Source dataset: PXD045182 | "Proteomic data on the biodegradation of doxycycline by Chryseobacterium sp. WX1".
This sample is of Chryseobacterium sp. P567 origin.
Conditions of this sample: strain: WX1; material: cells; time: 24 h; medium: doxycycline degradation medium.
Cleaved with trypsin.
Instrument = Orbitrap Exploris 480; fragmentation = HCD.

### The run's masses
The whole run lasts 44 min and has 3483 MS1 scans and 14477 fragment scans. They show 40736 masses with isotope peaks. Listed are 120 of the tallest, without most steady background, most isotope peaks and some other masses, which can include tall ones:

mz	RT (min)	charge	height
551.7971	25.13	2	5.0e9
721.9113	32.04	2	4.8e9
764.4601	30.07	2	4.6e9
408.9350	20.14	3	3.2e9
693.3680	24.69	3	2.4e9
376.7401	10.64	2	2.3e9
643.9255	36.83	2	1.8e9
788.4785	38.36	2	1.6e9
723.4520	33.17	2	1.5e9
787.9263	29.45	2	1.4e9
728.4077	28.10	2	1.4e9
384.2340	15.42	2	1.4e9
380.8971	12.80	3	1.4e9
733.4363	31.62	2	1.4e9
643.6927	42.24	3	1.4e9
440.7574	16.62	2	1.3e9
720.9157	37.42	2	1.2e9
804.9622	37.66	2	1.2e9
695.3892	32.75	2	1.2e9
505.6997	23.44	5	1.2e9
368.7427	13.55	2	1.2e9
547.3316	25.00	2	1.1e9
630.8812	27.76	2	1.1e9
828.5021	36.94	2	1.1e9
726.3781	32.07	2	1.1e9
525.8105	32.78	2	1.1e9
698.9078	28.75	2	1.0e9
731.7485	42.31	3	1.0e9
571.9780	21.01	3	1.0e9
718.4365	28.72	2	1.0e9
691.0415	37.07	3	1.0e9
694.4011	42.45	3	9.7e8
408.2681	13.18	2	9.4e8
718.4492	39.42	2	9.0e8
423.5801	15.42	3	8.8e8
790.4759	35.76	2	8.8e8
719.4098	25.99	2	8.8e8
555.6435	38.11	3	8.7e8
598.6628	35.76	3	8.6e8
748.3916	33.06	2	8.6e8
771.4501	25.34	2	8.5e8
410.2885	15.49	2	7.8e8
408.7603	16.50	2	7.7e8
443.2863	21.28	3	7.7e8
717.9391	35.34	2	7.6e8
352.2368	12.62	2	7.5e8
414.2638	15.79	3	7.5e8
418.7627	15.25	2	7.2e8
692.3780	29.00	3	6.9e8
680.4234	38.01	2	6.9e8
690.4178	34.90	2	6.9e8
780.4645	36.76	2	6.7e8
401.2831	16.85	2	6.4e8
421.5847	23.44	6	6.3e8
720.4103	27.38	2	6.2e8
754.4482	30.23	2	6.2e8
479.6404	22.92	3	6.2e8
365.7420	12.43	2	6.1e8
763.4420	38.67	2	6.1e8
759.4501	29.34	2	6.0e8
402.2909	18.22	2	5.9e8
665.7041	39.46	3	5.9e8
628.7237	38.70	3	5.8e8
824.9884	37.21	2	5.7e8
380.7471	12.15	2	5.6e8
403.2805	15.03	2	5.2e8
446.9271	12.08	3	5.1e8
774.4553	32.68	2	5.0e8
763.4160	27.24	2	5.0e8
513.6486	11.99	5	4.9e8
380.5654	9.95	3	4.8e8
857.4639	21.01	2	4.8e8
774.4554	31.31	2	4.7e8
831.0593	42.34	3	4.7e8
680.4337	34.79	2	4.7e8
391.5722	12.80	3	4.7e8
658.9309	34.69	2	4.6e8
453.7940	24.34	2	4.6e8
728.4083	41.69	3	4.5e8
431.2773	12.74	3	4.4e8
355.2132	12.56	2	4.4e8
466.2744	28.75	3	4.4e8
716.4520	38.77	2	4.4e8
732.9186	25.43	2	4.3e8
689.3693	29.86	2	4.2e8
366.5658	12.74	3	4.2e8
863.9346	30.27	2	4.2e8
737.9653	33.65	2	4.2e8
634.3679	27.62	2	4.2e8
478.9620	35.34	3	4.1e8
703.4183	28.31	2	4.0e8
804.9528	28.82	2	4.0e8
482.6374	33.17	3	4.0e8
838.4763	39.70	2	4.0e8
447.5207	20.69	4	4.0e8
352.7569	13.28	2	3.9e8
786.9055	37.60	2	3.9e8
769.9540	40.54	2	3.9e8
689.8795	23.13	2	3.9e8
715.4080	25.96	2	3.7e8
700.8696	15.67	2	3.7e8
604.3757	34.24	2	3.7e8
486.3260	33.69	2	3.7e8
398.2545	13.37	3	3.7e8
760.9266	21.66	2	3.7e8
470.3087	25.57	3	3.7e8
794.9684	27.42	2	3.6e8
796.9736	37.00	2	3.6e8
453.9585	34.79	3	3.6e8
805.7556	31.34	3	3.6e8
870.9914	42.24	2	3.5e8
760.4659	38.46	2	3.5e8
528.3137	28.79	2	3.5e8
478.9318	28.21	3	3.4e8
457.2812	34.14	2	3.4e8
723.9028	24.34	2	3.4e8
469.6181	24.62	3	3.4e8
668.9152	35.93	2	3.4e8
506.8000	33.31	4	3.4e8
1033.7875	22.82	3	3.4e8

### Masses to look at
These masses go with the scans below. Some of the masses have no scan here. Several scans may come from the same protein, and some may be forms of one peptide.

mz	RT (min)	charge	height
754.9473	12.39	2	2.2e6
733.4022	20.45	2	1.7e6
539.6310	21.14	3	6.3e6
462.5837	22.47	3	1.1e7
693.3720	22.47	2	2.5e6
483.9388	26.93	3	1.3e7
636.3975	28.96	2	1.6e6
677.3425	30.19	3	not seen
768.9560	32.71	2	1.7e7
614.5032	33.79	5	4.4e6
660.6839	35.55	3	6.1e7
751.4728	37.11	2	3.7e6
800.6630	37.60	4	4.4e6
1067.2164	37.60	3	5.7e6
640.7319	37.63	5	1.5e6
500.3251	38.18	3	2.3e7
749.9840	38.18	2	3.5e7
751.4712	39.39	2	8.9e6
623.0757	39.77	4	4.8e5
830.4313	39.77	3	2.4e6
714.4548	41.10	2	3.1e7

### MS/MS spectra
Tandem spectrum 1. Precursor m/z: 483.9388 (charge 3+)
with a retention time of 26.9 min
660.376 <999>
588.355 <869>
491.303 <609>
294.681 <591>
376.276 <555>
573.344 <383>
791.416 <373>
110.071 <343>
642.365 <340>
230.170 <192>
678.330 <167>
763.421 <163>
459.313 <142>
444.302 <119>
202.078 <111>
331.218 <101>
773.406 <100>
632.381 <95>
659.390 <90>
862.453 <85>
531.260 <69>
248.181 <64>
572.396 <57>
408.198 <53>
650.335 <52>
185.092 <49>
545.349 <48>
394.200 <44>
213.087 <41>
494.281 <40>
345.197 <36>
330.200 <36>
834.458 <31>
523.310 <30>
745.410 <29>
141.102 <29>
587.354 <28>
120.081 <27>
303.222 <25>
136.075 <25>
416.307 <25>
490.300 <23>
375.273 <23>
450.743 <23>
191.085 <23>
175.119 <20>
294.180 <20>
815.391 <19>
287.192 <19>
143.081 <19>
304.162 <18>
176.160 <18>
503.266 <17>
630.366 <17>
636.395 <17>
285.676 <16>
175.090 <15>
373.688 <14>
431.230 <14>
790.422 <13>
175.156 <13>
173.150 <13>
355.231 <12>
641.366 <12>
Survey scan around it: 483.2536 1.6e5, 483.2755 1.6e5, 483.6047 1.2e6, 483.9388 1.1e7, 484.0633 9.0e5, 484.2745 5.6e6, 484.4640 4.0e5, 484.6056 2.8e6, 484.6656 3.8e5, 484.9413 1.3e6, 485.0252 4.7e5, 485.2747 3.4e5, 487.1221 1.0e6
Annotation:
185.09 → internal-PD-CO
213.09 → internal-PD
230.17 → intact tag
285.68 → y(3)-H2O++
294.68 → y(3)++
303.22 → a(1)
330.20 → y(4)++
331.22 → b(1)
376.28 → y(1)
416.31 → a(2)
444.30 → b(2)
491.30 → y(2)
545.35 → a(3)
573.34 → b(3)
588.36 → y(3)
632.38 → a(4)
642.37 → b(4)-H2O
659.39 → y(4)
660.38 → b(4)
763.42 → a(5)
773.41 → b(5)-H2O
791.42 → b(5)
834.46 → a(6)
862.45 → b(6)
First choice: [+229.1629]-TLESMAPDK[+229.1629] 0.99
Protein: Bifunctional (P)ppGpp synthetase/guanosine-3',5'-bis(Diphosphate) 3'-pyrophosphohydrolase (EU348_09635, A0A411DM37, Chryseobacterium indologenes)

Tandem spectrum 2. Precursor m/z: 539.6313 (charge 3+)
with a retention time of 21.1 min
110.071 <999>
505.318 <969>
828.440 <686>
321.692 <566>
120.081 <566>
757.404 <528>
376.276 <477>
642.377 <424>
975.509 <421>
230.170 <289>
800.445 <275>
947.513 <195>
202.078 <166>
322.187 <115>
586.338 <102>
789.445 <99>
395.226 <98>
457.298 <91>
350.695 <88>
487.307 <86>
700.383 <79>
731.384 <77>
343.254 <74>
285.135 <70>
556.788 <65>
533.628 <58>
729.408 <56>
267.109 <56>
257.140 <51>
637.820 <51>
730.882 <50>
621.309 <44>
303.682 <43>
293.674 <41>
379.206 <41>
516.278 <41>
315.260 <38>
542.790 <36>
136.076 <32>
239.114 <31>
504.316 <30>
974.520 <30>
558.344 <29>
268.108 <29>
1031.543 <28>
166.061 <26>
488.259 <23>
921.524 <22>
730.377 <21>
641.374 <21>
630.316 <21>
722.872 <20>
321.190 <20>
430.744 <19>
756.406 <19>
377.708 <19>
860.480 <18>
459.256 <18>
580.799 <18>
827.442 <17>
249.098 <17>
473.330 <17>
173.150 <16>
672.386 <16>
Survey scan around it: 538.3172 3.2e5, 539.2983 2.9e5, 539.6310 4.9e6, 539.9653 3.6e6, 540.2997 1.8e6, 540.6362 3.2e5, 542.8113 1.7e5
Annotation:
110.07 → imm(H)
120.08 → imm(F)
230.17 → intact tag
239.11 → internal-HE-CO
249.10 → internal-HE-H2O
257.14 → internal-FH-CO
267.11 → internal-HE
285.14 → internal-FH
315.26 → a(1)
321.69 → y(3)++
343.25 → b(1)
376.28 → y(1)
395.23 → y(4)++
430.74 → y(5)++
457.30 → b(2)
459.26 → y(6)++
487.31 → y(2)-H2O
505.32 → y(2)
516.28 → y(8)++
533.63 → precursor-H2O+++
556.79 → b(9)++
558.34 → a(3)
580.80 → y(9)++
586.34 → b(3)
621.31 → b(10)++
637.82 → y(10)++
642.38 → y(3)
672.39 → a(5)
700.38 → b(5)
729.41 → a(6)
757.40 → b(6)
789.45 → y(4)
800.45 → a(7)
828.44 → b(7)
860.48 → y(5)
947.51 → a(8)
974.52 → y(7)
975.51 → b(8)
1031.54 → y(8)
First choice: [+229.1629]-LNEGGGAFHEK[+229.1629] 0.99
Protein: DEAD/DEAH box helicase (EU348_09465, A0A411DM06, Chryseobacterium indologenes)

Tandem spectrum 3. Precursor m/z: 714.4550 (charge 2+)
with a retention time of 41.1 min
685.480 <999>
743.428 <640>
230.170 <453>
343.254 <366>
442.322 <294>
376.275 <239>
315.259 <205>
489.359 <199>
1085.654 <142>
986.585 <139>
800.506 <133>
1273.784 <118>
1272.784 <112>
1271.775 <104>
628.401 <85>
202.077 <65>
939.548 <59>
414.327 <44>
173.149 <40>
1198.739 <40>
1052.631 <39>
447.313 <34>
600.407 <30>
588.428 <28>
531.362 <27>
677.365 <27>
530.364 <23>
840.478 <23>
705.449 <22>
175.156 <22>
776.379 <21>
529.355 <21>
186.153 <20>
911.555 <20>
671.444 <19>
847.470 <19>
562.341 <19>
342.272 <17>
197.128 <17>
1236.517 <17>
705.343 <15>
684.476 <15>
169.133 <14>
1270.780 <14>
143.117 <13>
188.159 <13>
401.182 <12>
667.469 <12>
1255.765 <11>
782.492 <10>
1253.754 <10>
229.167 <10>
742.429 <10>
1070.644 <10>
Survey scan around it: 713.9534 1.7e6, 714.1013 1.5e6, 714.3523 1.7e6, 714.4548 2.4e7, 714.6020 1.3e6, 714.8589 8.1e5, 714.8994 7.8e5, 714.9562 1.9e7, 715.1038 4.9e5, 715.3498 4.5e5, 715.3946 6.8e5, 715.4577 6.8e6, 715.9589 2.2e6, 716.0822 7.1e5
Annotation:
169.13 → internal-PV-CO
197.13 → internal-PV
230.17 → intact tag
315.26 → a(1)
343.25 → b(1)
376.28 → y(1)
401.18 → internal-VWD
414.33 → a(2)
442.32 → b(2)
489.36 → y(2)
588.43 → y(3)
600.41 → a(3)
628.40 → b(3)
667.47 → y(4)-H2O
685.48 → y(4)
705.45 → precursor-H2O++
743.43 → b(4)
782.49 → y(5)-H2O
800.51 → y(5)
840.48 → b(5)
911.56 → a(6)
939.55 → b(6)
986.59 → y(6)
1052.63 → b(7)
1085.65 → y(7)
First choice: [+229.1629]-IVWDPVLK[+229.1629] 0.99
Protein: hydroxymethylpyrimidine kinase (EU348_13190, A0A411DNY3, Chryseobacterium indologenes)

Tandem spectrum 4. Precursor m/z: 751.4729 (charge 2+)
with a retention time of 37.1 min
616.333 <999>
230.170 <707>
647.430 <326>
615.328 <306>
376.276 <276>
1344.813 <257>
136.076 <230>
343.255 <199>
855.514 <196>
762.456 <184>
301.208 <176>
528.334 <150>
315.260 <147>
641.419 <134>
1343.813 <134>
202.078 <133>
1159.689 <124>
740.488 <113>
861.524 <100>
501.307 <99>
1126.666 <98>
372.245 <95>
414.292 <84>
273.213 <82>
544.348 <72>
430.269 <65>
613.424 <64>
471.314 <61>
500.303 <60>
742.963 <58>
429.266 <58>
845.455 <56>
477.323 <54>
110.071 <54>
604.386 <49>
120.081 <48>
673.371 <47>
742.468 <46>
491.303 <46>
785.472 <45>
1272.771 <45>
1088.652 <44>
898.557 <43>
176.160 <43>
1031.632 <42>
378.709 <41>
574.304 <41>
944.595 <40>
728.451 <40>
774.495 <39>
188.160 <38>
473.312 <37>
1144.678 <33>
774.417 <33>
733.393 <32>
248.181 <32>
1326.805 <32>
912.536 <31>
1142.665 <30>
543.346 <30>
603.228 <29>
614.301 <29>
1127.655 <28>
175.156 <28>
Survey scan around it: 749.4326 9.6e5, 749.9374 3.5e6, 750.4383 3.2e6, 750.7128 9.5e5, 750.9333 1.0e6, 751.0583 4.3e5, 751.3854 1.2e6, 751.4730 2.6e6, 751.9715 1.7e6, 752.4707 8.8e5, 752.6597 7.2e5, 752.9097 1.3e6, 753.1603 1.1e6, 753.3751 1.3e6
Annotation:
230.17 → intact tag
315.26 → a(1)
343.26 → b(1)
376.28 → y(1)
414.29 → b(2)
477.32 → y(2)
528.33 → b(3)
613.42 → a(4)
641.42 → b(4)
647.43 → y(4)
740.49 → b(5)
742.47 → precursor-H2O++
742.96 → precursor-NH3++
762.46 → y(5)
855.51 → b(6)
861.52 → y(6)
912.54 → b(7)
1088.65 → y(8)
1126.67 → b(9)
1142.67 → y(9)-NH3
1159.69 → y(9)
First choice: [+229.1629]-IANIVN[+0.9840]GLTK[+229.1629] 0.99
Protein: Bifunctional (P)ppGpp synthetase/guanosine-3',5'-bis(Diphosphate) 3'-pyrophosphohydrolase (EU348_09635, A0A411DM37, Chryseobacterium indologenes)

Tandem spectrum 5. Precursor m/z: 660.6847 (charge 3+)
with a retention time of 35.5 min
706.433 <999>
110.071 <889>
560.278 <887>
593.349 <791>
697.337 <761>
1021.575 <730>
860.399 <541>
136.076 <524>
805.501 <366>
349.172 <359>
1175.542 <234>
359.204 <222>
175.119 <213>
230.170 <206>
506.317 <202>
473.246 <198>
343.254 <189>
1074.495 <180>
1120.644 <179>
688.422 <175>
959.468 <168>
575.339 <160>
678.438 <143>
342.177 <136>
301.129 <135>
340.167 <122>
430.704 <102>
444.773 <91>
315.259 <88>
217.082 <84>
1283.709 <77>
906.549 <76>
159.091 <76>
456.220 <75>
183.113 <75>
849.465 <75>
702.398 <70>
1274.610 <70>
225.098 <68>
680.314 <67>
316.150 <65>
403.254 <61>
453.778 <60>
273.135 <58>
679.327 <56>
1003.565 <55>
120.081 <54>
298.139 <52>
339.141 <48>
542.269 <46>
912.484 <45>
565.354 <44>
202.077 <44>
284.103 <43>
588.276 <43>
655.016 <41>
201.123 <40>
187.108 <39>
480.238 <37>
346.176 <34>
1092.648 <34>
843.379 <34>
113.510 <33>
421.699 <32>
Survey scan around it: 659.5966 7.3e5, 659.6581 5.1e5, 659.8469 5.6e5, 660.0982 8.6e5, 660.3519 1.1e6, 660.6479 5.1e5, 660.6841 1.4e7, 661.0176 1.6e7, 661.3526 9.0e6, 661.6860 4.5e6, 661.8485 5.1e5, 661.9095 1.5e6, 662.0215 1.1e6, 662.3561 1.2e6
Annotation:
110.07 → imm(H)
136.08 → imm(Y)
175.12 → y(1)
183.11 → internal-SI-H2O
201.12 → internal-SI
217.08 → internal-TD
225.10 → internal-HS
230.17 → intact tag
273.14 → internal-YH-CO
298.14 → internal-VTD-H2O
301.13 → internal-YH
315.26 → a(1)
316.15 → internal-VTD
339.14 → internal-HSN
340.17 → y(6)-H2O++
342.18 → y(3)-NH3
343.25 → b(1)
349.17 → y(6)++
359.20 → y(3)
421.70 → y(7)-H2O++
430.70 → y(7)++
456.22 → y(4)-NH3
473.25 → y(4)
480.24 → y(8)++
506.32 → b(2)
542.27 → y(5)-H2O
560.28 → y(5)
565.35 → a(3)
575.34 → b(3)-H2O
588.28 → y(10)++
593.35 → b(3)
678.44 → a(4)
679.33 → y(6)-H2O
680.31 → y(6)-NH3
688.42 → b(4)-H2O
697.34 → y(6)
706.43 → b(4)
805.50 → b(5)
843.38 → y(7)-NH3
860.40 → y(7)
906.55 → b(6)
959.47 → y(8)
1003.57 → b(7)-H2O
1021.58 → b(7)
1074.50 → y(9)
1092.65 → a(8)
1120.64 → b(8)
1175.54 → y(10)
1274.61 → y(11)
1283.71 → b(9)
First choice: [+229.1629]-IYSIVTDVYHSNPSR 0.99
Protein: Bifunctional (P)ppGpp synthetase/guanosine-3',5'-bis(Diphosphate) 3'-pyrophosphohydrolase (EU348_09635, A0A411DM37, Chryseobacterium indologenes)

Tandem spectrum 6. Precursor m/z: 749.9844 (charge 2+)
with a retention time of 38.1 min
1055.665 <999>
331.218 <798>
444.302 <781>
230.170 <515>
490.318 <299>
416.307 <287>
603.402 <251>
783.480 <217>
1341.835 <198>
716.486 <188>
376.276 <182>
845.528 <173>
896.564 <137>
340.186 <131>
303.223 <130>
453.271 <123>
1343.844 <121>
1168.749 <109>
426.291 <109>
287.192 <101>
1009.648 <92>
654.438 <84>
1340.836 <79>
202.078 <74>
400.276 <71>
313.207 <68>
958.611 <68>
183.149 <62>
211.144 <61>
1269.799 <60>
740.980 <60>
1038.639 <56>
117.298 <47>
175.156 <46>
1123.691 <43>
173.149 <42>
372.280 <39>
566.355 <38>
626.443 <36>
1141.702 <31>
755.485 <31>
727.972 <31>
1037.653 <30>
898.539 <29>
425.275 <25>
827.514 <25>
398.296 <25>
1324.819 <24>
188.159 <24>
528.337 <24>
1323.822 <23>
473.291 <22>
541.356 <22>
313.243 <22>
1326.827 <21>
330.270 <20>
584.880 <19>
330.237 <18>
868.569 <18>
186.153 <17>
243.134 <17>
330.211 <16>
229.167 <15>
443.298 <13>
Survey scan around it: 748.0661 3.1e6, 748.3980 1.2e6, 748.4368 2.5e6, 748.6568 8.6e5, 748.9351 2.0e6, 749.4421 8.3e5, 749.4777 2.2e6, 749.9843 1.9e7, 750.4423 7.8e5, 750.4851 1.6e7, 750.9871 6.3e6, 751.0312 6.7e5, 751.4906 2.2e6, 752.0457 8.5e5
Annotation:
183.15 → internal-IP-CO
211.14 → internal-IP
230.17 → intact tag
243.13 → internal-IE
303.22 → a(1)
331.22 → b(1)
340.19 → internal-PIE
376.28 → y(1)
416.31 → a(2)
426.29 → b(2)-H2O
444.30 → b(2)
453.27 → internal-IPIE
473.29 → y(2)-NH3
490.32 → y(2)
528.34 → y(7)++
541.36 → b(3)
566.36 → internal-PIEII
584.88 → y(8)++
603.40 → y(3)
626.44 → a(4)
654.44 → b(4)
716.49 → y(4)
740.98 → precursor-H2O++
755.49 → a(5)
783.48 → b(5)
827.51 → y(5)-H2O
845.53 → y(5)
868.57 → a(6)
896.56 → b(6)
958.61 → y(6)
1009.65 → b(7)
1037.65 → y(7)-H2O
1038.64 → y(7)-NH3
1055.67 → y(7)
1123.69 → b(8)
1168.75 → y(8)
First choice: [+229.1629]-TIPIEIINK[+229.1629] 0.99
Protein: histidine kinase (EU348_01795, A0A411DHV0, Chryseobacterium indologenes)

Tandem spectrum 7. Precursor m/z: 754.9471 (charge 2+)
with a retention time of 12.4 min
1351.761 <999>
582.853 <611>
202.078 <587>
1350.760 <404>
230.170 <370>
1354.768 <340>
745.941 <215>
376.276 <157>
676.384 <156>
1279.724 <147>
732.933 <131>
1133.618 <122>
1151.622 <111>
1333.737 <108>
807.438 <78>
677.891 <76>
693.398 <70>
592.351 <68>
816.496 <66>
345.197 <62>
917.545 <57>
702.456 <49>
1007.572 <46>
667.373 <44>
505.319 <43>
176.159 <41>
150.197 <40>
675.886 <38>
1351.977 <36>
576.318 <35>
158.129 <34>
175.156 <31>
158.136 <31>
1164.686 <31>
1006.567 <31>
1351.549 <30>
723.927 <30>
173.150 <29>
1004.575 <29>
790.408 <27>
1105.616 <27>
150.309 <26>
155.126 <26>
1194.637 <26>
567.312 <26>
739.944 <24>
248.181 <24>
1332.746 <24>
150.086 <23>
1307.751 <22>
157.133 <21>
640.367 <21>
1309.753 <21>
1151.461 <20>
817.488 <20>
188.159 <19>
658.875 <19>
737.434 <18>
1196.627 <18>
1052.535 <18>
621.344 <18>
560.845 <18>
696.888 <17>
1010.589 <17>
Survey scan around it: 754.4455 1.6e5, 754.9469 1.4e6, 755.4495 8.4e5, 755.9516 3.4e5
Annotation:
230.17 → intact tag
345.20 → b(1)
376.28 → y(1)
505.32 → y(2)
567.31 → b(6)++
582.85 → y(6)++
592.35 → y(3)
693.40 → y(4)
702.46 → b(2)
745.94 → precursor-H2O++
790.41 → y(5)-NH3
807.44 → y(5)
816.50 → b(3)
917.55 → b(4)
1004.58 → b(5)
1133.62 → b(6)
First choice: [+229.1629]-DK[+229.1629]NTSEK[+229.1629] 0.99
Protein: S1/P1 Nuclease (EU348_11205, A0A411DMY0, Chryseobacterium indologenes)

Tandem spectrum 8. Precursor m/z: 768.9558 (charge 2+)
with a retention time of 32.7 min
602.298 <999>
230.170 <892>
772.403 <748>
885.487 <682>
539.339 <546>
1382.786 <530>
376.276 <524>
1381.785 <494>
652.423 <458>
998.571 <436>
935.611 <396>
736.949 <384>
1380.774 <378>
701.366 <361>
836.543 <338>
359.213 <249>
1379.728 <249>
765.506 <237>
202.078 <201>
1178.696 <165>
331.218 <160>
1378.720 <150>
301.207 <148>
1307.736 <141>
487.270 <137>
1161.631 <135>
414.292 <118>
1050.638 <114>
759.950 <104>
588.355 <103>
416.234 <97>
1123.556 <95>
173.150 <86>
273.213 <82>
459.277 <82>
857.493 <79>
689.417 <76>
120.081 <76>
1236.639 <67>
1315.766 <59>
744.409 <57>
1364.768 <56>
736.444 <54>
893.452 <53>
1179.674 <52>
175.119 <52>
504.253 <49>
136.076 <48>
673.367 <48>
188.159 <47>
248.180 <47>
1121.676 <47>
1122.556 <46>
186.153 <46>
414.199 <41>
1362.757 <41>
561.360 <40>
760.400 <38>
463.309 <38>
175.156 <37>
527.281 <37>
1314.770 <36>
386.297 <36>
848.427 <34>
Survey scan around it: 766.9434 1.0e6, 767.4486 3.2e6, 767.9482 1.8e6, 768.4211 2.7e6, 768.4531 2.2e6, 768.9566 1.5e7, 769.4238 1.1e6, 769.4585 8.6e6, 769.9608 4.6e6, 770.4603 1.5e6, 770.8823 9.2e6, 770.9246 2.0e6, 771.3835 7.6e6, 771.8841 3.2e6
Annotation:
136.08 → imm(Y)
230.17 → intact tag
331.22 → a(1)
359.21 → b(1)
376.28 → y(1)
416.23 → b(2)
459.28 → a(3)
487.27 → b(3)
539.34 → y(2)
602.30 → b(4)
652.42 → y(3)
673.37 → a(5)
701.37 → b(5)
744.41 → a(6)
759.95 → precursor-H2O++
765.51 → y(4)
772.40 → b(6)
836.54 → y(5)
857.49 → a(7)
885.49 → b(7)
935.61 → y(6)
998.57 → b(8)
1050.64 → y(7)
1121.68 → y(8)
1161.63 → b(9)
1178.70 → y(9)
First choice: [+229.1629]-EGADVAIIYK[+229.1629] 0.99
Protein: SDR family oxidoreductase (EU348_09790, A0A411DM69, Chryseobacterium indologenes)

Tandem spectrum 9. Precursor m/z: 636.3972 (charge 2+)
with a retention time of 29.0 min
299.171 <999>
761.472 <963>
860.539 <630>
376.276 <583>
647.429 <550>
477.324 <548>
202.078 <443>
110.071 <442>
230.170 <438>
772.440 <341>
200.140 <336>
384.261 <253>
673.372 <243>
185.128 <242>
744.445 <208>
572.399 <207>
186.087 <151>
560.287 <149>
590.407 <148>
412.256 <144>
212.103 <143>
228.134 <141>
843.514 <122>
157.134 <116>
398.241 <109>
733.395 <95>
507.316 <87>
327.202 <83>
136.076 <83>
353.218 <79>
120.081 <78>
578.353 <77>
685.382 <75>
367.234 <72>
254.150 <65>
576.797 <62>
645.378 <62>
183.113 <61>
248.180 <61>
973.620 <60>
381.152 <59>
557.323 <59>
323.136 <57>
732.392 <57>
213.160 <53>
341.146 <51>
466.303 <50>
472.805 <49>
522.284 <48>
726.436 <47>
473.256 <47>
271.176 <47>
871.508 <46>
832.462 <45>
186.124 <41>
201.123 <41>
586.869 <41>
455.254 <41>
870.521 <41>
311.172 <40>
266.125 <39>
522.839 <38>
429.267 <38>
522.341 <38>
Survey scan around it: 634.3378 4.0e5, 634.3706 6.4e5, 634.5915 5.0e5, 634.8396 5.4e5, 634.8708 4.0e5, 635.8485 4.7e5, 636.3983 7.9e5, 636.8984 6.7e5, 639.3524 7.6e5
Compared with scan 4, this peptide measures about 230.15 Da lighter. Recurring here: scan 4's y(1), y(2) and y(4).
Annotation:
157.13 → a(2)
185.13 → b(2)
186.09 → internal-AN
200.14 → internal-NI-CO
213.16 → internal-IV
228.13 → internal-NI
230.17 → intact tag
271.18 → a(3)
299.17 → b(3)
327.20 → internal-NIV
376.28 → y(1)
384.26 → a(4)
398.24 → internal-ANIV
412.26 → b(4)
477.32 → y(2)
572.40 → y(3)-H2O
590.41 → y(3)
647.43 → y(4)
744.45 → y(5)-NH3
761.47 → y(5)
843.51 → y(6)-NH3
860.54 → y(6)
973.62 → y(7)
First choice: IANIVNGLTK[+229.1629] 0.99
Protein: Bifunctional (P)ppGpp synthetase/guanosine-3',5'-bis(Diphosphate) 3'-pyrophosphohydrolase (EU348_09635, A0A411DM37, Chryseobacterium indologenes)

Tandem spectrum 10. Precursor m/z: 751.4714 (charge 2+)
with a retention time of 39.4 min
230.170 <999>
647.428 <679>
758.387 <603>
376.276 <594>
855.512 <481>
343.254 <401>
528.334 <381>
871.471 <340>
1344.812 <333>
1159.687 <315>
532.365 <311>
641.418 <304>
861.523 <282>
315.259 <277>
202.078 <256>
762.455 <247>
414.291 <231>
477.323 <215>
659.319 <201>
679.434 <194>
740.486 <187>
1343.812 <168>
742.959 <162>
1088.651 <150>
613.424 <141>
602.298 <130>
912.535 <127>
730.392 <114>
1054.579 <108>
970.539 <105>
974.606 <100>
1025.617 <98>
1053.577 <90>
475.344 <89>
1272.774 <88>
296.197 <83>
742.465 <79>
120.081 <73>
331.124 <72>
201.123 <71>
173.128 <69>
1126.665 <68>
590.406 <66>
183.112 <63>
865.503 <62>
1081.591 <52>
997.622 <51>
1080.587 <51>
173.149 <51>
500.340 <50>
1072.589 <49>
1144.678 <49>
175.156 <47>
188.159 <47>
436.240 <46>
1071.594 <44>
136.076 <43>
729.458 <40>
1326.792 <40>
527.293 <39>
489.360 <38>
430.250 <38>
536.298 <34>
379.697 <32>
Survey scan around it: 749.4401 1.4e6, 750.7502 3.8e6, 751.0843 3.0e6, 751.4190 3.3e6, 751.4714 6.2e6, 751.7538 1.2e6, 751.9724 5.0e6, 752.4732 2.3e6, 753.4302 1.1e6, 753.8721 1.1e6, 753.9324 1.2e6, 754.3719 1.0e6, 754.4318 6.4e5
The same precursor as scan 4, but 2 min later. Recurring here: that scan's b(9), y(1), y(2), y(4), y(5), y(6), y(8) and y(9).
Annotation:
230.17 → intact tag
315.26 → a(1)
343.25 → b(1)
376.28 → y(1)
414.29 → b(2)
477.32 → y(2)
500.34 → a(3)
528.33 → b(3)
590.41 → y(3)
613.42 → a(4)
641.42 → b(4)
647.43 → y(4)
740.49 → b(5)
742.47 → precursor-H2O++
742.96 → precursor-NH3++
762.46 → y(5)
855.51 → b(6)
861.52 → y(6)
912.54 → b(7)
974.61 → y(7)
997.62 → a(8)
1025.62 → b(8)
1088.65 → y(8)
1126.67 → b(9)
1159.69 → y(9)
First choice: [+229.1629]-IANIVN[+0.9840]GLTK[+229.1629] 0.99
Protein: Bifunctional (P)ppGpp synthetase/guanosine-3',5'-bis(Diphosphate) 3'-pyrophosphohydrolase (EU348_09635, A0A411DM37, Chryseobacterium indologenes)

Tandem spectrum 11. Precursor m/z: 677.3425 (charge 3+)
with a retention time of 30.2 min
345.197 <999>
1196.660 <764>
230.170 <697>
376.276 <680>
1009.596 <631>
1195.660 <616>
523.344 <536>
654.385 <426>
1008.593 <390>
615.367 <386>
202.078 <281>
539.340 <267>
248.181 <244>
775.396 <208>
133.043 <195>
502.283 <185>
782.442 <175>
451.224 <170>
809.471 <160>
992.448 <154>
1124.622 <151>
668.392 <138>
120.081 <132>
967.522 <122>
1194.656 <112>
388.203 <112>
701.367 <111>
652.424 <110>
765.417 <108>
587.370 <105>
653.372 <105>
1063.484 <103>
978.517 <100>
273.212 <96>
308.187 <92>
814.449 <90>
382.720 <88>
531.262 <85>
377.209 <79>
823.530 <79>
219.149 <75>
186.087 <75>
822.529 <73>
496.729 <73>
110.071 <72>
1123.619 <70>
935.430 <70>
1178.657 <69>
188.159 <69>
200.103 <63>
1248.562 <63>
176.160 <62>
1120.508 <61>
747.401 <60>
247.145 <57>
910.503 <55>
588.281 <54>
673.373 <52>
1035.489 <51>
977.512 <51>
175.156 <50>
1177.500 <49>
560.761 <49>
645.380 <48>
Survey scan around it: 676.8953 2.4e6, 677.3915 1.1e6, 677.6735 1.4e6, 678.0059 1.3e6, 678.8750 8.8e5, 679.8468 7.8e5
Annotation:
120.08 → imm(F)
133.04 → imm(C(cam))
186.09 → internal-GAG
230.17 → intact tag
376.28 → y(1)
502.28 → b(3)
523.34 → y(2)
587.37 → a(4)
615.37 → b(4)
654.39 → y(3)
747.40 → a(5)
765.42 → y(4)-NH3
775.40 → b(5)
782.44 → y(4)
910.50 → y(6)
935.43 → b(6)
967.52 → y(7)
992.45 → b(7)
1035.49 → a(8)
1063.48 → b(8)
1120.51 → b(9)
1248.56 → b(11)
First choice: [+229.1629]-TNGLC[+57.0215]C[+57.0215]GAGGAQMFK[+229.1629] 0.90
Protein: (Fe-S)-binding protein (EG352_13750, A0A1Z3W5K4, Chryseobacterium indologenes)

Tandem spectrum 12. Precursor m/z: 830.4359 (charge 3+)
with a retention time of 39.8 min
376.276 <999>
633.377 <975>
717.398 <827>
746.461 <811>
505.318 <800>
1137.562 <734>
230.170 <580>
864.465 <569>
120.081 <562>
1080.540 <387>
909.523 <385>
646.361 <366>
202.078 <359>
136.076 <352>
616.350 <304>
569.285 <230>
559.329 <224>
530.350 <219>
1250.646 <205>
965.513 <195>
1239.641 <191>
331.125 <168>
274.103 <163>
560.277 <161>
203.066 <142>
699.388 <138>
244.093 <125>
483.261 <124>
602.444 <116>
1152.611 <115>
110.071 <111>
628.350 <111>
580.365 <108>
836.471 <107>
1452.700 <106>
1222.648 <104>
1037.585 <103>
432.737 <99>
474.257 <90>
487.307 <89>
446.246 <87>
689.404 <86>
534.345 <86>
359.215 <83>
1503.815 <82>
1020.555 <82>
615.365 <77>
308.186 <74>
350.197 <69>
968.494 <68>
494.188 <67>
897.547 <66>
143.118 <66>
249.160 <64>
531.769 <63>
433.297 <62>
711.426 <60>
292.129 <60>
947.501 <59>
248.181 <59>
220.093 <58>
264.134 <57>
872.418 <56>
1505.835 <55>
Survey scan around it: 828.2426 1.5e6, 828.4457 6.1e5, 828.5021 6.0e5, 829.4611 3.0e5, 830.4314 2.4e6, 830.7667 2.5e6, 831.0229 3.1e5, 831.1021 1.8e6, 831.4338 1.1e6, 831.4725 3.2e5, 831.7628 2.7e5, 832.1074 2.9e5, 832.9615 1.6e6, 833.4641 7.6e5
Annotation:
120.08 → imm(F)
136.08 → imm(Y)
203.07 → internal-SD
230.17 → intact tag
244.09 → internal-DQ
264.13 → internal-QY-CO
274.10 → internal-TN[+0.9840]G
292.13 → internal-QY
308.19 → y(3)-H2O++
331.13 → internal-SDQ
359.22 → b(1)
376.28 → y(1)
446.25 → b(2)
487.31 → y(2)-H2O
494.19 → internal-SDQY
505.32 → y(2)
559.33 → b(3)
615.37 → y(3)-H2O
616.35 → y(3)-NH3
628.35 → b(4)-H2O
633.38 → y(3)
646.36 → b(4)
689.40 → a(5)
699.39 → b(5)-H2O
717.40 → b(5)
746.46 → y(4)
836.47 → a(6)
864.47 → b(6)
909.52 → y(5)
947.50 → b(7)-H2O
965.51 → b(7)
1020.56 → y(6)-NH3
1037.59 → y(6)
1080.54 → b(8)
1137.56 → b(9)
1152.61 → y(7)
1222.65 → a(10)
1239.64 → y(8)
1250.65 → b(10)
1452.70 → b(12)
First choice: [+229.1629]-ESLSAFTN[+0.9840]GLSDQYLQEK[+229.1629] 0.90
Protein: Phosphoribosyl-ATP pyrophosphatase (EG352_02275, A0A3G5Z4B4, Chryseobacterium indologenes)

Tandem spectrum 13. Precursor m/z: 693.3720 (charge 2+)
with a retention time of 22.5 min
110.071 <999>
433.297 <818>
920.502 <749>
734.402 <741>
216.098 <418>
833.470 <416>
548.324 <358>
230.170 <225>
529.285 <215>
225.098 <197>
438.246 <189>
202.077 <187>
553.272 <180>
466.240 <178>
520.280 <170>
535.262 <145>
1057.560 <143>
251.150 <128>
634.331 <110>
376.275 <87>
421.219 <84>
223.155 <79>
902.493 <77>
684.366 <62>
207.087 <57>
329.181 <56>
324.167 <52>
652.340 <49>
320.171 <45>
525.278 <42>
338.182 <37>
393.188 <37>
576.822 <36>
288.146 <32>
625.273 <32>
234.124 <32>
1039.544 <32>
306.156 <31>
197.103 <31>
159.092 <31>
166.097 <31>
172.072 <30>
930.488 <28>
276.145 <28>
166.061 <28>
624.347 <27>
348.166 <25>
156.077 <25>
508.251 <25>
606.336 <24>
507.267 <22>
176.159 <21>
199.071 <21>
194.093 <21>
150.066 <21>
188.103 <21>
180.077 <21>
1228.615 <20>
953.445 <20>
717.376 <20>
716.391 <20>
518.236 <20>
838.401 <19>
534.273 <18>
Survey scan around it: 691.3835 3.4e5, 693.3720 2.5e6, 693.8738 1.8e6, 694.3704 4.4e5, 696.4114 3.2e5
Annotation:
110.07 → imm(H)
159.09 → imm(W)
188.10 → a(2)
197.10 → internal-HS-CO
199.07 → b(2)-NH3
207.09 → internal-HS-H2O
216.10 → b(2)
223.16 → internal-LH-CO
225.10 → internal-HS
230.17 → intact tag
251.15 → internal-LH
306.16 → internal-HSV-H2O
320.17 → internal-LHS-H2O
324.17 → internal-HSV
329.18 → b(3)
338.18 → internal-LHS
376.28 → y(1)
433.30 → y(2)
438.25 → a(4)
466.24 → b(4)
520.28 → y(7)-H2O++
525.28 → a(5)
529.29 → y(7)++
535.26 → b(5)-H2O
548.32 → y(3)
553.27 → b(5)
576.82 → y(8)-H2O++
624.35 → a(6)
634.33 → b(6)-H2O
652.34 → b(6)
684.37 → precursor-H2O++
716.39 → y(4)-H2O
717.38 → y(4)-NH3
734.40 → y(4)
833.47 → y(5)
902.49 → y(6)-H2O
920.50 → y(6)
953.45 → b(8)
1039.54 → y(7)-H2O
1057.56 → y(7)
First choice: TNLHSVWDGK[+229.1629] 0.99
Protein: S1/P1 Nuclease (EU348_11205, A0A411DMY0, Chryseobacterium indologenes)

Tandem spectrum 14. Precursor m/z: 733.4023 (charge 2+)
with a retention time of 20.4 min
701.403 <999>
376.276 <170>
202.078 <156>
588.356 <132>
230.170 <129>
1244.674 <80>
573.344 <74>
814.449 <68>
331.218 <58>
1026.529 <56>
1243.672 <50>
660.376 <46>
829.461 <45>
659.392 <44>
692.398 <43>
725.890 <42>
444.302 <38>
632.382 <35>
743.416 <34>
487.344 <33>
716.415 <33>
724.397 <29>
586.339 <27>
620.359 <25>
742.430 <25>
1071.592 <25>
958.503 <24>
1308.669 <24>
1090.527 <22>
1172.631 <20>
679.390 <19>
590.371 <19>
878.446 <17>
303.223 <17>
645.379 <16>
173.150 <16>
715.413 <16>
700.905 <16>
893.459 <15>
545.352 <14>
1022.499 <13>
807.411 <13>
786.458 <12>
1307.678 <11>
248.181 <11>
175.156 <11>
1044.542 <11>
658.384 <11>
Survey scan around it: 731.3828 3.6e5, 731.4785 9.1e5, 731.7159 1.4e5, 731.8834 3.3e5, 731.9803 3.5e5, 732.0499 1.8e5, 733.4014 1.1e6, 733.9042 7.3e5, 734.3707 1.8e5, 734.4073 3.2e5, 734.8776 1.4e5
Against scan 1, the neutral mass is about 16.00 Da heavier. Recurring here: scan 1's b(1), b(2), b(3), b(4), y(1), y(3) and y(4). Moved by the same mass: scan 1's b(5) to 807.41, b(6) to 878.45.
Annotation:
230.17 → intact tag
303.22 → a(1)
331.22 → b(1)
376.28 → y(1)
444.30 → b(2)
545.35 → a(3)
573.34 → b(3)
588.36 → y(3)
632.38 → a(4)
659.39 → y(4)
660.38 → b(4)
701.40 → precursor-CH4SO++
724.40 → precursor-H2O++
742.43 → y(5)-CH4SO
743.42 → b(5)-CH4SO
807.41 → b(5)
814.45 → b(6)-CH4SO
829.46 → y(6)-CH4SO
878.45 → b(6)
893.46 → y(6)
958.50 → y(7)-CH4SO
1022.50 → y(7)
1026.53 → b(8)-CH4SO
1071.59 → y(8)-CH4SO
1090.53 → b(8)
First choice: [+229.1629]-TLESM[+15.9949]APDK[+229.1629] 0.99
Protein: Bifunctional (P)ppGpp synthetase/guanosine-3',5'-bis(Diphosphate) 3'-pyrophosphohydrolase (EU348_09635, A0A411DM37, Chryseobacterium indologenes)

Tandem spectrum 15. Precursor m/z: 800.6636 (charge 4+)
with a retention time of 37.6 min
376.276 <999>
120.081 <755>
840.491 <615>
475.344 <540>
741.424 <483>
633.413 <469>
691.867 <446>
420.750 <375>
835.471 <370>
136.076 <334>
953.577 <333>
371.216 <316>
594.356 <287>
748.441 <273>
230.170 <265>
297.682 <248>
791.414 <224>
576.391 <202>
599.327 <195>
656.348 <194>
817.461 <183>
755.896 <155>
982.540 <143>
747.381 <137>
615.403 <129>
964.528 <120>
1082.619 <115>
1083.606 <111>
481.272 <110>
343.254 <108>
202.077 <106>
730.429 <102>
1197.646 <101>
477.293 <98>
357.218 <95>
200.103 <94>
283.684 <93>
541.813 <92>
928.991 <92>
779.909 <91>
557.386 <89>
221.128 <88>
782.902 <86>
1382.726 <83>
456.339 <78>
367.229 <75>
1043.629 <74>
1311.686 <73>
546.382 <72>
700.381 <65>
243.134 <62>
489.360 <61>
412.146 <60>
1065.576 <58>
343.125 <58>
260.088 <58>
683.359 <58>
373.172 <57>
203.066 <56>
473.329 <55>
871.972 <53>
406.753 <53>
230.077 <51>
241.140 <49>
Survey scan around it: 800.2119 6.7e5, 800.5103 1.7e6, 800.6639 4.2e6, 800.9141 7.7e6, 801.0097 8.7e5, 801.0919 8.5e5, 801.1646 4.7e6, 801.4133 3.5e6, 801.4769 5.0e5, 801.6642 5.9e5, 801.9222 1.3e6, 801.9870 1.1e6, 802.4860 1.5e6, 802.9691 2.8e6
Annotation:
120.08 → imm(F)
136.08 → imm(Y)
200.10 → internal-AQ
203.07 → internal-SD
230.08 → internal-DN
230.17 → intact tag
241.14 → b(2)++
243.13 → internal-IE
260.09 → internal-GSD
297.68 → b(3)++
367.23 → b(1)
371.22 → b(4)++
373.17 → internal-IGSD
376.28 → y(1)
420.75 → b(5)++
475.34 → y(2)
477.29 → b(6)++
481.27 → b(2)
541.81 → b(7)++
576.39 → y(3)
594.36 → b(3)
599.33 → b(8)++
615.40 → y(4)-H2O
633.41 → y(4)
656.35 → b(9)++
683.36 → b(10)-NH3++
691.87 → b(10)++
730.43 → y(5)-H2O
741.42 → b(4)
747.38 → b(11)-NH3++
748.44 → y(5)
755.90 → b(11)++
782.90 → b(12)-NH3++
791.41 → b(12)++
817.46 → y(6)-H2O
835.47 → y(6)
840.49 → b(5)
953.58 → b(6)
964.53 → y(7)-H2O
982.54 → y(7)
1082.62 → b(7)
1197.65 → b(8)
1311.69 → b(9)
1382.73 → b(10)
First choice: [+229.1629]-HNLFVIEDNAQAIGSDYTFSDGTVK[+229.1629] 0.99
Protein: DegT/DnrJ/EryC1/StrS family aminotransferase (EG352_10405, A0AAD0Z060, Chryseobacterium indologenes)

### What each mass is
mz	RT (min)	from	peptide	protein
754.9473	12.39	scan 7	[+229.1629]-DK[+229.1629]NTSEK[+229.1629]	S1/P1 Nuclease (A0A411DMY0)
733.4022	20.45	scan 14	[+229.1629]-TLESM[+15.9949]APDK[+229.1629]	Bifunctional (P)ppGpp synthetase/guanosine-3',5'-bis(Diphosphate) 3'-pyrophosphohydrolase (A0A411DM37)
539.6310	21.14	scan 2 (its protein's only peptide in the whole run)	[+229.1629]-LNEGGGAFHEK[+229.1629]	DEAD/DEAH box helicase (A0A411DM06) (rests on one peptide)
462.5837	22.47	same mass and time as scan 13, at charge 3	TNLHSVWDGK[+229.1629]	S1/P1 Nuclease (A0A411DMY0)
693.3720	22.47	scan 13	TNLHSVWDGK[+229.1629]	S1/P1 Nuclease (A0A411DMY0)
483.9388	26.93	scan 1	[+229.1629]-TLESMAPDK[+229.1629]	Bifunctional (P)ppGpp synthetase/guanosine-3',5'-bis(Diphosphate) 3'-pyrophosphohydrolase (A0A411DM37)
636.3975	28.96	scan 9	IANIVNGLTK[+229.1629]	Bifunctional (P)ppGpp synthetase/guanosine-3',5'-bis(Diphosphate) 3'-pyrophosphohydrolase (A0A411DM37)
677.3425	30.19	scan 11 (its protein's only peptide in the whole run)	[+229.1629]-TNGLC[+57.0215]C[+57.0215]GAGGAQMFK[+229.1629]	(Fe-S)-binding protein (A0A1Z3W5K4) (rests on one peptide)
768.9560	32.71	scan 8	[+229.1629]-EGADVAIIYK[+229.1629]	SDR family oxidoreductase (A0A411DM69)
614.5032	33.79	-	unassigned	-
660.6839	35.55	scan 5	[+229.1629]-IYSIVTDVYHSNPSR	Bifunctional (P)ppGpp synthetase/guanosine-3',5'-bis(Diphosphate) 3'-pyrophosphohydrolase (A0A411DM37)
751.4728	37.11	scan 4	[+229.1629]-IANIVN[+0.9840]GLTK[+229.1629]	Bifunctional (P)ppGpp synthetase/guanosine-3',5'-bis(Diphosphate) 3'-pyrophosphohydrolase (A0A411DM37)
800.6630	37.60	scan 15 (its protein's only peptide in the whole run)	[+229.1629]-HNLFVIEDNAQAIGSDYTFSDGTVK[+229.1629]	DegT/DnrJ/EryC1/StrS family aminotransferase (A0AAD0Z060) (rests on one peptide)
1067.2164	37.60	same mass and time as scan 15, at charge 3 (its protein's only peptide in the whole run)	[+229.1629]-HNLFVIEDNAQAIGSDYTFSDGTVK[+229.1629]	DegT/DnrJ/EryC1/StrS family aminotransferase (A0AAD0Z060) (rests on one peptide)
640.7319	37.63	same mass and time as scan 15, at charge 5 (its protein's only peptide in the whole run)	[+229.1629]-HNLFVIEDNAQAIGSDYTFSDGTVK[+229.1629]	DegT/DnrJ/EryC1/StrS family aminotransferase (A0AAD0Z060) (rests on one peptide)
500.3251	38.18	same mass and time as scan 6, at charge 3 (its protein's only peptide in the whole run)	[+229.1629]-TIPIEIINK[+229.1629]	histidine kinase (A0A411DHV0) (rests on one peptide)
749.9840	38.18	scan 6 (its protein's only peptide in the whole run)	[+229.1629]-TIPIEIINK[+229.1629]	histidine kinase (A0A411DHV0) (rests on one peptide)
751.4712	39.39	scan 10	[+229.1629]-IANIVN[+0.9840]GLTK[+229.1629]	Bifunctional (P)ppGpp synthetase/guanosine-3',5'-bis(Diphosphate) 3'-pyrophosphohydrolase (A0A411DM37)
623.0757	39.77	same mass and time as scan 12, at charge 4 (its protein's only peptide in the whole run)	[+229.1629]-ESLSAFTN[+0.9840]GLSDQYLQEK[+229.1629]	Phosphoribosyl-ATP pyrophosphatase (A0A3G5Z4B4) (rests on one peptide)
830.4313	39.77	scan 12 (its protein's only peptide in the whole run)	[+229.1629]-ESLSAFTN[+0.9840]GLSDQYLQEK[+229.1629]	Phosphoribosyl-ATP pyrophosphatase (A0A3G5Z4B4) (rests on one peptide)
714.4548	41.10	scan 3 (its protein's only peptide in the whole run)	[+229.1629]-IVWDPVLK[+229.1629]	hydroxymethylpyrimidine kinase (A0A411DNY3) (rests on one peptide)

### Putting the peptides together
- Scans 1, 4, 5, 9, 10 and 14: 3 peptides of Bifunctional (P)ppGpp synthetase/guanosine-3',5'-bis(Diphosphate) 3'-pyrophosphohydrolase (EU348_09635, A0A411DM37, Chryseobacterium indologenes). These scans cover residues 106-115, 158-166 and 293-307 of its 736 residues.
- Scans 7 and 13: 2 peptides of S1/P1 Nuclease (EU348_11205, A0A411DMY0, Chryseobacterium indologenes). These scans cover residues 119-125 and 167-176 of its 263 residues.